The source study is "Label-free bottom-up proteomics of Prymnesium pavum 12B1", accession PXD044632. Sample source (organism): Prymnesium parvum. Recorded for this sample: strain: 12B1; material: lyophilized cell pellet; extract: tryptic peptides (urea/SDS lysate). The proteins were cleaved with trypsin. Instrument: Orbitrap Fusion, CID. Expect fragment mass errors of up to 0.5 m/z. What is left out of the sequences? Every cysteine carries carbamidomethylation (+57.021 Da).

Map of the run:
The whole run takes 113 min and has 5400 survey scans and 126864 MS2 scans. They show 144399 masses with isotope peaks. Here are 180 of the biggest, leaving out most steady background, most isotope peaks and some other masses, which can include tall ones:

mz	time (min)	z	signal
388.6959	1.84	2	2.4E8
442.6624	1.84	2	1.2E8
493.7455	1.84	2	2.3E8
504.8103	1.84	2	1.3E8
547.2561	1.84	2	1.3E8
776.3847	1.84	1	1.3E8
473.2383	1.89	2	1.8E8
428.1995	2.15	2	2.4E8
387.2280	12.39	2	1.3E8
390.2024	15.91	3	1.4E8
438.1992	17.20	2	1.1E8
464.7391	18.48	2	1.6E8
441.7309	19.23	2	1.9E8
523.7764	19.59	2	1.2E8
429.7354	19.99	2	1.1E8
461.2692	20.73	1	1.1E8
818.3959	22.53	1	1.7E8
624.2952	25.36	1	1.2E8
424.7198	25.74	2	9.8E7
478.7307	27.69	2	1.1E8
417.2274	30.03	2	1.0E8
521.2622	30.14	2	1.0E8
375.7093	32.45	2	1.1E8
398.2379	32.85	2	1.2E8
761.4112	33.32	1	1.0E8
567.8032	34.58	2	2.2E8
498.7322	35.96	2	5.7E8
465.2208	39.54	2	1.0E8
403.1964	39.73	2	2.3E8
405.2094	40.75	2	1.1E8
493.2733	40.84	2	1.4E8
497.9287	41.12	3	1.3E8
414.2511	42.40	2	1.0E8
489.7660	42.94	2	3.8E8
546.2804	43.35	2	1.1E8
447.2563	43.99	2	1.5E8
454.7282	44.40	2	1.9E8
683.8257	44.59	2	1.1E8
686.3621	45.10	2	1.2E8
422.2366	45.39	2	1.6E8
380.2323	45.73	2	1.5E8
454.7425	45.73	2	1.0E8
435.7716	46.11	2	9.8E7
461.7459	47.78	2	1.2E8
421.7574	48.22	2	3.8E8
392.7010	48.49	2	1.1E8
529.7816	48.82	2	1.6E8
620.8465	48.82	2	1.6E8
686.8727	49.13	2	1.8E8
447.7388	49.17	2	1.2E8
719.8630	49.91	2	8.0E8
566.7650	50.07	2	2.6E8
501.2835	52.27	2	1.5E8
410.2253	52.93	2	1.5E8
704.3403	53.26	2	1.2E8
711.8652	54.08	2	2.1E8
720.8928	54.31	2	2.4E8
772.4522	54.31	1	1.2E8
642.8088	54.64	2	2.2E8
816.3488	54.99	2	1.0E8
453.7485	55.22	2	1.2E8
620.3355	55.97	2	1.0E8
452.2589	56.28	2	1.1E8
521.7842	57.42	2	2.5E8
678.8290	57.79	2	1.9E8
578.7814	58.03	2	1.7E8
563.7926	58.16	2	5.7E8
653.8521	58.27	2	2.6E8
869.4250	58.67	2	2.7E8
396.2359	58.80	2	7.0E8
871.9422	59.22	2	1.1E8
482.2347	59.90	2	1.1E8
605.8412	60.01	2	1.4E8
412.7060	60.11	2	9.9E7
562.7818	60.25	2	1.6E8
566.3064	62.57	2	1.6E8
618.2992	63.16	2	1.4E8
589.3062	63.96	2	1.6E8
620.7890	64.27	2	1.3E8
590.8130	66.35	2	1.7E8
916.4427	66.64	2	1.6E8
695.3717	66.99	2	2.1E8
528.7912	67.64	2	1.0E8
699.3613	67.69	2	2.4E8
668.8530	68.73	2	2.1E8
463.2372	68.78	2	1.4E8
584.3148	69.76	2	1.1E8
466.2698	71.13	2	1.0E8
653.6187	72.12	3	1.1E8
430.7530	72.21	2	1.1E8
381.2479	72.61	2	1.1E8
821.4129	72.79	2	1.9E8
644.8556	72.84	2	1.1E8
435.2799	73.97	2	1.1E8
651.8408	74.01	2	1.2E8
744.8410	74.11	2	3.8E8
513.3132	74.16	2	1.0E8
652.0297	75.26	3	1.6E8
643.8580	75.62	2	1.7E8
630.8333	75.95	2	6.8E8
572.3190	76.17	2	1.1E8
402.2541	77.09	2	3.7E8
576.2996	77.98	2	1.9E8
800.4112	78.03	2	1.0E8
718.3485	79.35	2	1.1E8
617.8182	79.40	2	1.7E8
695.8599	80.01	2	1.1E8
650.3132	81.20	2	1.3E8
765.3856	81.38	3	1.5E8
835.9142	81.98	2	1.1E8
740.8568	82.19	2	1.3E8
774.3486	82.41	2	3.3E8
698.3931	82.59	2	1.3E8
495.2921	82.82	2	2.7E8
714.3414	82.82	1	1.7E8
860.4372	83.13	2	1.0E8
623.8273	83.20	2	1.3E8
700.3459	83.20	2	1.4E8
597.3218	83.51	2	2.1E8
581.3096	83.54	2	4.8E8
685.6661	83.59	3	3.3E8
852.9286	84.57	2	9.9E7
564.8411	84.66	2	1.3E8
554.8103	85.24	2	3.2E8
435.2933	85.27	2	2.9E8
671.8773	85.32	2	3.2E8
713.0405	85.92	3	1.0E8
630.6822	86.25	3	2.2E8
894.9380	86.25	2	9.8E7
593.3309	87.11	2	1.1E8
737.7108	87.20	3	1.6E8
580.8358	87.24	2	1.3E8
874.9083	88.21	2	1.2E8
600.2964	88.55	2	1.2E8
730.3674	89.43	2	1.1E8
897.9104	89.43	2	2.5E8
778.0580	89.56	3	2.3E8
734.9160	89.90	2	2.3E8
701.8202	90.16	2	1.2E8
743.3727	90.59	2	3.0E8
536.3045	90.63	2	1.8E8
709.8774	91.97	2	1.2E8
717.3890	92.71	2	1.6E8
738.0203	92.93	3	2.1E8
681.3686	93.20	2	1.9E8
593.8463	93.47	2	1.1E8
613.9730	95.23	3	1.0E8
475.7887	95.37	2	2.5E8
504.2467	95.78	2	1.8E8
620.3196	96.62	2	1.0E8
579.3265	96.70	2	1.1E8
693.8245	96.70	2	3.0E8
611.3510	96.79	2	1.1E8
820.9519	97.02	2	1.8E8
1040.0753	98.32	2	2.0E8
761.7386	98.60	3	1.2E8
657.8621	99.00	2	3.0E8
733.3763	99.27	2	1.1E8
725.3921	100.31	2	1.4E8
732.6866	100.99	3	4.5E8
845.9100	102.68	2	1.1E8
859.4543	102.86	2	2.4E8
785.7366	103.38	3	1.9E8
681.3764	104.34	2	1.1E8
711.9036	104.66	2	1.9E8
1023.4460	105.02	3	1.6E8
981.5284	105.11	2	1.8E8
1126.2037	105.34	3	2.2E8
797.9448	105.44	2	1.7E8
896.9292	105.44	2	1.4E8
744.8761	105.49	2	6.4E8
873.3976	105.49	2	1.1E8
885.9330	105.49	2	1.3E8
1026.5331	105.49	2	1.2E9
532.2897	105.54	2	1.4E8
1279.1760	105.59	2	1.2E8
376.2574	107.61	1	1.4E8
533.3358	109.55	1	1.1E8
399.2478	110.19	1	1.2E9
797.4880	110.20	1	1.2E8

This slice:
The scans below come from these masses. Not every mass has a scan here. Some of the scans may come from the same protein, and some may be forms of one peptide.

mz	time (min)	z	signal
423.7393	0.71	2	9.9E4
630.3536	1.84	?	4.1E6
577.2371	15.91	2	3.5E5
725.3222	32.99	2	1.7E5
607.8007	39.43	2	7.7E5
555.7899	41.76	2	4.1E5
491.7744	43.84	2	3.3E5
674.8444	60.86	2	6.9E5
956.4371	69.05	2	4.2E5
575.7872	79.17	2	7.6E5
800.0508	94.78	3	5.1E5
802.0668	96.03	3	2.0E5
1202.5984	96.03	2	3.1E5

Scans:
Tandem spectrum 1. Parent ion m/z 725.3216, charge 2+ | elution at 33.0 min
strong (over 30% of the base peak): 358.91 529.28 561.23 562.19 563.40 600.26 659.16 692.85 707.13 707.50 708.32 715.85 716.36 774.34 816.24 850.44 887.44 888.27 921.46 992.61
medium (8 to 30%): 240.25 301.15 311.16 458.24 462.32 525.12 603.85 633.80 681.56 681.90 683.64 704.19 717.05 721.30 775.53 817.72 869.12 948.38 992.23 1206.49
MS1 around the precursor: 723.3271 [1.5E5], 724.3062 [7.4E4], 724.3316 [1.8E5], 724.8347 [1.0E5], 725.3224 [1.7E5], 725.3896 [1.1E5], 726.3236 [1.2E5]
Fragment assignments:
| m/z | ion |
|---|---|
| 462.32 | y(4) |
| 563.40 | y(5) |
| 721.30 | y(7) |
| 850.44 | y(8) |
| 921.46 | y(9) |
| 992.61 | y(10) |
| 1206.49 | y(12) |
| 603.85 | y(12)^2 |
| 358.91 | b(3) |
| 458.24 | b(4) |
| 529.28 | b(5) |
| 600.26 | b(6) |
| 816.24 | b(8) |
| 887.44 | b(9) |
| 716.36 | prec-H2O^2 |
Putative peptide: NEDVAAESATSEAR [0.99]
Protein: Uncharacterized protein (AB1Y20_013346, A0AB34IMJ6)

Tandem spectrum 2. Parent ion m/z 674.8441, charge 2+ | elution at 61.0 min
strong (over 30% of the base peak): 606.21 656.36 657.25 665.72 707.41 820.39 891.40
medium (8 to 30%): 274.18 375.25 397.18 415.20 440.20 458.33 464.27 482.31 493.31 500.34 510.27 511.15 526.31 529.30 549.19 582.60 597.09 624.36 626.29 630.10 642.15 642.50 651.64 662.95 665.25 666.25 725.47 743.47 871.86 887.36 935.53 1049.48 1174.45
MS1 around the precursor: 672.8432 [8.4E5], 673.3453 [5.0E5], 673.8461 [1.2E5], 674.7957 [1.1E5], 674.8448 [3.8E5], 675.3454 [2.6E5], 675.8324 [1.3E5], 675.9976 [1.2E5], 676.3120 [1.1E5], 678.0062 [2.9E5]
Fragment assignments:
| m/z | ion |
|---|---|
| 274.18 | y(2) |
| 549.19 | y(4) |
| 606.21 | y(5) |
| 707.41 | y(6) |
| 820.39 | y(7) |
| 891.40 | y(8) |
| 458.33 | b(5) |
| 529.30 | b(6) |
| 642.50 | b(7) |
| 743.47 | b(8) |
| 1174.45 | b(12) |
| 440.20 | b(5)-H2O |
| 511.15 | b(6)-H2O |
| 624.36 | b(7)-H2O |
| 725.47 | b(8)-H2O |
| 665.72 | prec-H2O^2 |
Putative peptide: AATTLAITGCDVR [0.99]
Protein: SUMO-activating enzyme subunit (AB1Y20_021062, A0AB34JJB8)

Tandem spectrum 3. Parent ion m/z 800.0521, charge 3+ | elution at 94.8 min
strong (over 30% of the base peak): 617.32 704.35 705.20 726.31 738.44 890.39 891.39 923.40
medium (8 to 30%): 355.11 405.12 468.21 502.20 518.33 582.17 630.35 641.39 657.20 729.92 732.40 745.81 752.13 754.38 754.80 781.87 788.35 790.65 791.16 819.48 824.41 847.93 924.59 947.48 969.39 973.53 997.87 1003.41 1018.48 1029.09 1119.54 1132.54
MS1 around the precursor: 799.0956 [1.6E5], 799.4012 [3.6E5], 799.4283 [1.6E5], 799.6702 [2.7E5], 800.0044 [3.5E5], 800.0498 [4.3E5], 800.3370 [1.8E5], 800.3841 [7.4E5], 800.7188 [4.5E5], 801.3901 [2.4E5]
Fragment assignments:
| m/z | ion |
|---|---|
| 405.12 | y(3) |
| 518.33 | y(4) |
| 617.32 | y(5) |
| 732.40 | y(6) |
| 819.48 | y(7) |
| 947.48 | y(8) |
| 1018.48 | y(9) |
| 1132.54 | y(10) |
| 738.44 | y(13)^2 |
| 788.35 | y(14)^2 |
| 824.41 | b(7) |
| 923.40 | b(8) |
| 1119.54 | b(10) |
| 726.31 | b(13)^2 |
| 790.65 | b(14)^2 |
| 891.39 | b(16)^2 |
| 997.87 | b(18)^2 |
| 924.59 | b(8) isotope |
Putative peptide: VEDHDDLVPVFNAQSDVLTER [0.99]
Protein: Cilia- and flagella-associated protein 61 N-terminal domain-containing protein (AB1Y20_016608, A0AB34IAG7)

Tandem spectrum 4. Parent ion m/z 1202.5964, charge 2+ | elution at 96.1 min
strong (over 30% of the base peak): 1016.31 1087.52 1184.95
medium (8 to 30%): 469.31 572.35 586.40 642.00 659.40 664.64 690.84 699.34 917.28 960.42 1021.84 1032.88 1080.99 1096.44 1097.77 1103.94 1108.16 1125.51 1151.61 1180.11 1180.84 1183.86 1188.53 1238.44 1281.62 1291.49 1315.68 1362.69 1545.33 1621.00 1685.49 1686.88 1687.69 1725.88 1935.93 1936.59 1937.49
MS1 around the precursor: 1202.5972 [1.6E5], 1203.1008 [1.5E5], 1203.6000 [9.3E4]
Fragment assignments:
| m/z | ion |
|---|---|
| 572.35 | y(5) |
| 659.40 | y(6) |
| 1291.49 | y(12) |
| 1725.88 | y(16) |
| 1935.93 | y(18) |
| 469.31 | b(4) |
Putative peptide: LLNQPLSAEFTSDELSSPNSVR [0.90]
Protein: RGS domain-containing protein (AB1Y20_021472, A0AB34JM56)

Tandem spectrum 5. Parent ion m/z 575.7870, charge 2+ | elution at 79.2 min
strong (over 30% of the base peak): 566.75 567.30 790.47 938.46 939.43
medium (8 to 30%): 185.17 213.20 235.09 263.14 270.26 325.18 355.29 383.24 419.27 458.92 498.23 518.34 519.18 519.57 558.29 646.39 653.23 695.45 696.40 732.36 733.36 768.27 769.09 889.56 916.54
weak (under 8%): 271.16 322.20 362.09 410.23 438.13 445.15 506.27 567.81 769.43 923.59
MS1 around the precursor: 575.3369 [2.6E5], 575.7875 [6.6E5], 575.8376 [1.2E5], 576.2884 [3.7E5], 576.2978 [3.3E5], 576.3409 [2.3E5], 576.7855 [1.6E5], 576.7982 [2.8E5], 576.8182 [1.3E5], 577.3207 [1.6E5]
Fragment assignments:
| m/z | ion |
|---|---|
| 322.20 | y(2) |
| 653.23 | y(5) |
| 768.27 | y(6) |
| 938.46 | y(8) |
| 519.18 | y(9)^2 |
| 213.20 | b(2) |
| 270.26 | b(3) |
| 383.24 | b(4) |
| 498.23 | b(5) |
| 185.17 | a(2) |
| 355.29 | a(4) |
| 566.75 | prec-H2O^2 |
| 769.09 | y(6) isotope |
| 939.43 | y(8) isotope |
Putative peptide: LVGLDSDEFR [0.99]
Protein: Cilia- and flagella-associated protein 61 N-terminal domain-containing protein (AB1Y20_016608, A0AB34IAG7)

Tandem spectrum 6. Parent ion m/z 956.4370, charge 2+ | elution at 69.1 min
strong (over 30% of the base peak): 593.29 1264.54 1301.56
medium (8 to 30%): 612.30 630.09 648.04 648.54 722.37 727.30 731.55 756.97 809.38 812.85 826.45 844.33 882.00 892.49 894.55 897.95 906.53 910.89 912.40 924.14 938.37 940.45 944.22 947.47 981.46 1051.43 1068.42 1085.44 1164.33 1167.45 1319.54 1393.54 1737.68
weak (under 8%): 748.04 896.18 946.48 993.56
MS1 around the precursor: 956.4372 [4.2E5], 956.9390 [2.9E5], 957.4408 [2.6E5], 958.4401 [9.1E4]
Fragment assignments:
| m/z | ion |
|---|---|
| 593.29 | y(5) |
| 722.37 | y(6) |
| 809.38 | y(7) |
| 940.45 | y(8) |
| 1068.42 | y(9) |
| 1167.45 | y(10) |
| 1264.54 | y(11) |
| 1393.54 | y(12) |
| 812.85 | y(15)^2 |
| 844.33 | b(9) |
| 1319.54 | b(13) |
| 1737.68 | b(17) |
| 1051.43 | y(9)-NH3 |
| 630.09 | b(7)-H2O |
| 727.30 | b(8)-H2O |
| 1085.44 | b(11)-H2O |
| 1301.56 | b(13)-H2O |
| 947.47 | prec-H2O^2 |
Putative peptide: LSSSGSEPVQMSEPSSFR [0.99]
Protein: Calcineurin-like phosphoesterase domain-containing protein (AB1Y20_015091, A0AB34JZD4)

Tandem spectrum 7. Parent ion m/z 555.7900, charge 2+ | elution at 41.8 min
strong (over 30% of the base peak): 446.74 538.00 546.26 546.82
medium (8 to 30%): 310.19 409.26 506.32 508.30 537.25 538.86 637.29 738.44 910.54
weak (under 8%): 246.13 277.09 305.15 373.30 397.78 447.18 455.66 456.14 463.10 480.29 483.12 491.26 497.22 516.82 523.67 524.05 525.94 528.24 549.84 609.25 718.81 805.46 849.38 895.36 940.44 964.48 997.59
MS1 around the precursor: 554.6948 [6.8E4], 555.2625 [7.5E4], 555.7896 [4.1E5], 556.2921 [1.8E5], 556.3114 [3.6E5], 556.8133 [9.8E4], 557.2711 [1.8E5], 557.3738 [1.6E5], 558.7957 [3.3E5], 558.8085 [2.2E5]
Fragment assignments:
| m/z | ion |
|---|---|
| 246.13 | y(2) |
| 409.26 | y(3) |
| 508.30 | y(4) |
| 637.29 | y(5) |
| 738.44 | y(6) |
| 910.54 | y(8) |
| 997.59 | y(9) |
| 373.30 | b(4) |
| 491.26 | y(4)-NH3 |
| 310.19 | y(5)-H2O^2 |
| 446.74 | y(8)-H2O^2 |
| 546.82 | prec-H2O^2 |
Putative peptide: ISTATEVYAR [0.99]
Protein: Uncharacterized protein (AB1Y20_007890, A0AB34IUS2)

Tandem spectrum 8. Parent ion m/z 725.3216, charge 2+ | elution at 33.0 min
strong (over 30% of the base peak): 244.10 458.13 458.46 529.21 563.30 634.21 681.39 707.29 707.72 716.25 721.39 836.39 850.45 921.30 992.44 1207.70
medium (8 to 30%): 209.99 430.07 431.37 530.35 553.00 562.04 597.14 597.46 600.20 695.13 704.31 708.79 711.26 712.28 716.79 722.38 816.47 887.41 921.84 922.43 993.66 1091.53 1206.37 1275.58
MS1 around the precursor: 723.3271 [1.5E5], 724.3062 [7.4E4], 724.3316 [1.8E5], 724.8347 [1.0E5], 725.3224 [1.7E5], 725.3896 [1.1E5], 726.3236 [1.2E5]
Same precursor as scan 1 and at about the same time. Shared peaks include scan 1's b(8), b(9), y(5), y(7), y(8), y(9), y(10) and y(12).
Fragment assignments:
| m/z | ion |
|---|---|
| 563.30 | y(5) |
| 634.21 | y(6) |
| 721.39 | y(7) |
| 850.45 | y(8) |
| 921.30 | y(9) |
| 992.44 | y(10) |
| 1091.53 | y(11) |
| 1206.37 | y(12) |
| 244.10 | b(2) |
| 458.46 | b(4) |
| 529.21 | b(5) |
| 600.20 | b(6) |
| 816.47 | b(8) |
| 887.41 | b(9) |
| 1275.58 | b(13) |
| 704.31 | y(7)-NH3 |
| 711.26 | b(7)-H2O |
| 430.07 | a(4) |
| 716.25 | prec-H2O^2 |
| 530.35 | b(5) isotope |
| 722.38 | y(7) isotope |
Putative peptide: NEDVAAESATSEAR [0.99]
Protein: Uncharacterized protein (AB1Y20_013346, A0AB34IMJ6)

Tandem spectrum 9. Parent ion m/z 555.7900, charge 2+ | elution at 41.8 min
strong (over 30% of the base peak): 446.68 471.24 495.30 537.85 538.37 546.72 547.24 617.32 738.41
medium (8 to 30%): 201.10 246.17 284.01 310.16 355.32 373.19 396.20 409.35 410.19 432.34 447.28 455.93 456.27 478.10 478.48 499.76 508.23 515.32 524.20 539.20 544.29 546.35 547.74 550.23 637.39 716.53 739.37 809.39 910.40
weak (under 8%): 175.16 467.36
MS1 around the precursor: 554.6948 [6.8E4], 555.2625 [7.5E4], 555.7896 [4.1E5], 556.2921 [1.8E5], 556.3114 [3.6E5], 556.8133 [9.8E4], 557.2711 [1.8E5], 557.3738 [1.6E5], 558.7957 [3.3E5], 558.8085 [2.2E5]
Same precursor as scan 7 and at about the same time. Shared peaks include scan 7's b(4), y(2), y(3), y(4), y(5), y(6) and y(8).
Fragment assignments:
| m/z | ion |
|---|---|
| 175.16 | y(1) |
| 246.17 | y(2) |
| 409.35 | y(3) |
| 508.23 | y(4) |
| 637.39 | y(5) |
| 738.41 | y(6) |
| 809.39 | y(7) |
| 910.40 | y(8) |
| 455.93 | y(8)^2 |
| 201.10 | b(2) |
| 373.19 | b(4) |
| 456.27 | b(5)-H2O |
| 547.24 | prec-H2O^2 |
| 739.37 | y(6) isotope |
Putative peptide: ISTATEVYAR [0.99]
Protein: Uncharacterized protein (AB1Y20_007890, A0AB34IUS2)

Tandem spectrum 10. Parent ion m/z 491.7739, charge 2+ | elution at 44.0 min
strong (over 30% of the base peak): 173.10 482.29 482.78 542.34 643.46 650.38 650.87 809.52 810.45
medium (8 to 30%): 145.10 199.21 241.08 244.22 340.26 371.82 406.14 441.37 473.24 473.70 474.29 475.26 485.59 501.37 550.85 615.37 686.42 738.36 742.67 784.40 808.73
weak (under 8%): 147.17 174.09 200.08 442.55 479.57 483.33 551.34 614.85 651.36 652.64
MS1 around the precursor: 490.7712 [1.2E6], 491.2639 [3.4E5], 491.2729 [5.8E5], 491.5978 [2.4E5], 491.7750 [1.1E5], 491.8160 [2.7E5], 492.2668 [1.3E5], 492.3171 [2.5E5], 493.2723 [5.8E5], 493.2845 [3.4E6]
Fragment assignments: -
Putative peptide: no confident match

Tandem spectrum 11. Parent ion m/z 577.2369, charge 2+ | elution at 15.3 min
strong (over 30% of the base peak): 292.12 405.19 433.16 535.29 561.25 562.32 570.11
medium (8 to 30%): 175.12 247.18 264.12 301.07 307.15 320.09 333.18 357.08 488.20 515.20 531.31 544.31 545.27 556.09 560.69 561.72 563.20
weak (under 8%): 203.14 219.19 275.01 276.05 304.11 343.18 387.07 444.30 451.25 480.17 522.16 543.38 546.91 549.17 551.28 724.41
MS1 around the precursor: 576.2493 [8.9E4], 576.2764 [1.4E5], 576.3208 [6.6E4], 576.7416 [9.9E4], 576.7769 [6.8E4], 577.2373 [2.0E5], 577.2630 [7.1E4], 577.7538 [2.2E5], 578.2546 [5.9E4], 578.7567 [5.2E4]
Fragment assignments: -
Putative peptide: unassigned

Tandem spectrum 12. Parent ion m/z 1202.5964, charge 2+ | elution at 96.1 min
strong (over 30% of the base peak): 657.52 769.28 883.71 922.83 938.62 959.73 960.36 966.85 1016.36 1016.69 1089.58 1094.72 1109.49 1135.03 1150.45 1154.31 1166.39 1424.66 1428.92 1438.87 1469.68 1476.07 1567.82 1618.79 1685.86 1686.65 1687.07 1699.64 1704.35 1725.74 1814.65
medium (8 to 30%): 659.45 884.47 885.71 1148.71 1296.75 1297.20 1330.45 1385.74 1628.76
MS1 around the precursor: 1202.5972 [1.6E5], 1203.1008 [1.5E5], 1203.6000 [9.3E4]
Fragment assignments:
| m/z | ion |
|---|---|
| 659.45 | y(6) |
| 1438.87 | y(13) |
| 1567.82 | y(14) |
| 1725.74 | y(16) |
| 1089.58 | y(20)^2 |
| 966.85 | b(9) |
Putative peptide: LLNQPLSAEFTSDELSSPNSVR [0.60]
Protein: RGS domain-containing protein (AB1Y20_021472, A0AB34JM56), if the peptide is right

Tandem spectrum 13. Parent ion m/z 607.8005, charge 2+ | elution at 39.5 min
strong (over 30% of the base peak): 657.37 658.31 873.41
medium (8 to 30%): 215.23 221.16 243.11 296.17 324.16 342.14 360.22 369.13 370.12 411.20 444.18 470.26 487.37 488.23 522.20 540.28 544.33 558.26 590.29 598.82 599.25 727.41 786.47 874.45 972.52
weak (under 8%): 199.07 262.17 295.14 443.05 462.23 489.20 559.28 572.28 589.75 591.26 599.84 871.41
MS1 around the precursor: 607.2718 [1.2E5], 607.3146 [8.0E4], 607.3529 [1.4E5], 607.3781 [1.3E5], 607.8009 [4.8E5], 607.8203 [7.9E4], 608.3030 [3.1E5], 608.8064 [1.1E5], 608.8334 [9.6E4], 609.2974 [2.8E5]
Fragment assignments:
| m/z | ion |
|---|---|
| 360.22 | y(4) |
| 489.20 | y(5) |
| 657.37 | y(7) |
| 786.47 | y(8) |
| 873.41 | y(9) |
| 972.52 | y(10) |
| 243.11 | b(2) |
| 342.14 | b(3) |
| 558.26 | b(5) |
| 324.16 | b(3)-H2O |
| 411.20 | b(4)-H2O |
| 540.28 | b(5)-H2O |
| 215.23 | a(2) |
| 598.82 | prec-H2O^2 |
| 559.28 | b(5) isotope |
| 658.31 | y(7) isotope |
| 874.45 | y(9) isotope |
Putative peptide: ELVSEPAEGAGR [0.99]
Protein: Cilia- and flagella-associated protein 61 N-terminal domain-containing protein (AB1Y20_016608, A0AB34IAG7)

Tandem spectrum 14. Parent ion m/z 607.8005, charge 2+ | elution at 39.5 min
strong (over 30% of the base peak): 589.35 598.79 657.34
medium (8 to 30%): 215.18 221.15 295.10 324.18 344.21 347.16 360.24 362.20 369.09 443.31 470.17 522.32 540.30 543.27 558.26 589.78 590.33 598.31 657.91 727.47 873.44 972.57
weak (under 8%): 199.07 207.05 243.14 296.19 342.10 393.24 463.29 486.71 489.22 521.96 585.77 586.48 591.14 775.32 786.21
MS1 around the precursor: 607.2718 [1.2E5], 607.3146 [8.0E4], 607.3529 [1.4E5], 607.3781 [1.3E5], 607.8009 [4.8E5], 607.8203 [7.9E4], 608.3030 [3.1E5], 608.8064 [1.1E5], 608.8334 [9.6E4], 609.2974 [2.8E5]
Same precursor as scan 13 and at about the same time. The peaks in common include scan 13's b(2), b(5), y(4), y(5), y(7), y(9) and y(10).
Fragment assignments:
| m/z | ion |
|---|---|
| 360.24 | y(4) |
| 489.22 | y(5) |
| 657.34 | y(7) |
| 873.44 | y(9) |
| 972.57 | y(10) |
| 486.71 | y(10)^2 |
| 243.14 | b(2) |
| 558.26 | b(5) |
| 324.18 | b(3)-H2O |
| 540.30 | b(5)-H2O |
| 215.18 | a(2) or y(2)-NH3 |
| 543.27 | y(6)-NH3 or y(11)^2 |
| 598.79 | prec-H2O^2 |
Putative peptide: ELVSEPAEGAGR [0.99]
Protein: Cilia- and flagella-associated protein 61 N-terminal domain-containing protein (AB1Y20_016608, A0AB34IAG7)

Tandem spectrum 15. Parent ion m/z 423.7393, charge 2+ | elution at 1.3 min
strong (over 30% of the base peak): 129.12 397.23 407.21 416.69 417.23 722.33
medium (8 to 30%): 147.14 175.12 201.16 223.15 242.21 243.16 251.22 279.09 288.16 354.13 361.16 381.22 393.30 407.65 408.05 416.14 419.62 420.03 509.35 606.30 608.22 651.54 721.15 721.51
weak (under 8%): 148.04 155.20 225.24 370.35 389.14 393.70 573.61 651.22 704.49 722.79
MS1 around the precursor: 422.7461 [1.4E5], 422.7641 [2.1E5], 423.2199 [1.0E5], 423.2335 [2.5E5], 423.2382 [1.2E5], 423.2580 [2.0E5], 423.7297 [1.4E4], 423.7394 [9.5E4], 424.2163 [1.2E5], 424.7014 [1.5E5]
Fragment assignments: -
Putative peptide: unknown

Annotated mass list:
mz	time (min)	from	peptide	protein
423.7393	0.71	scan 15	unknown	-
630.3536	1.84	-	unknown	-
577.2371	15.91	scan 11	unknown	-
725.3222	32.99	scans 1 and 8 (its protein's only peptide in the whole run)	NEDVAAESATSEAR	Uncharacterized protein (A0AB34IMJ6) (rests on one peptide)
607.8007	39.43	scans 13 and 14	ELVSEPAEGAGR	Cilia- and flagella-associated protein 61 N-terminal domain-containing protein (A0AB34IAG7)
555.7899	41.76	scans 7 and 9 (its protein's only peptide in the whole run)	ISTATEVYAR	Uncharacterized protein (A0AB34IUS2) (rests on one peptide)
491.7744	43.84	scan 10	unknown	-
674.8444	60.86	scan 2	AATTLAITGCDVR	SUMO-activating enzyme subunit (A0AB34JJB8)
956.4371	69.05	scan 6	LSSSGSEPVQMSEPSSFR	Calcineurin-like phosphoesterase domain-containing protein (A0AB34JZD4)
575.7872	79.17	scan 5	LVGLDSDEFR	Cilia- and flagella-associated protein 61 N-terminal domain-containing protein (A0AB34IAG7)
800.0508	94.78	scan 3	VEDHDDLVPVFNAQSDVLTER	Cilia- and flagella-associated protein 61 N-terminal domain-containing protein (A0AB34IAG7)
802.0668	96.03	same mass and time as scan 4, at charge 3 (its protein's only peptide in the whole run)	LLNQPLSAEFTSDELSSPNSVR	RGS domain-containing protein (A0AB34JM56) (rests on one peptide)
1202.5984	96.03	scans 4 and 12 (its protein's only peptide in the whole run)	LLNQPLSAEFTSDELSSPNSVR	RGS domain-containing protein (A0AB34JM56) (rests on one peptide)

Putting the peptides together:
- Scans 3, 5, 13 and 14: 3 peptides of Cilia- and flagella-associated protein 61 N-terminal domain-containing protein (AB1Y20_016608, A0AB34IAG7). These scans cover residues 184-204, 829-838 and 1001-1012 of its 1162 residues.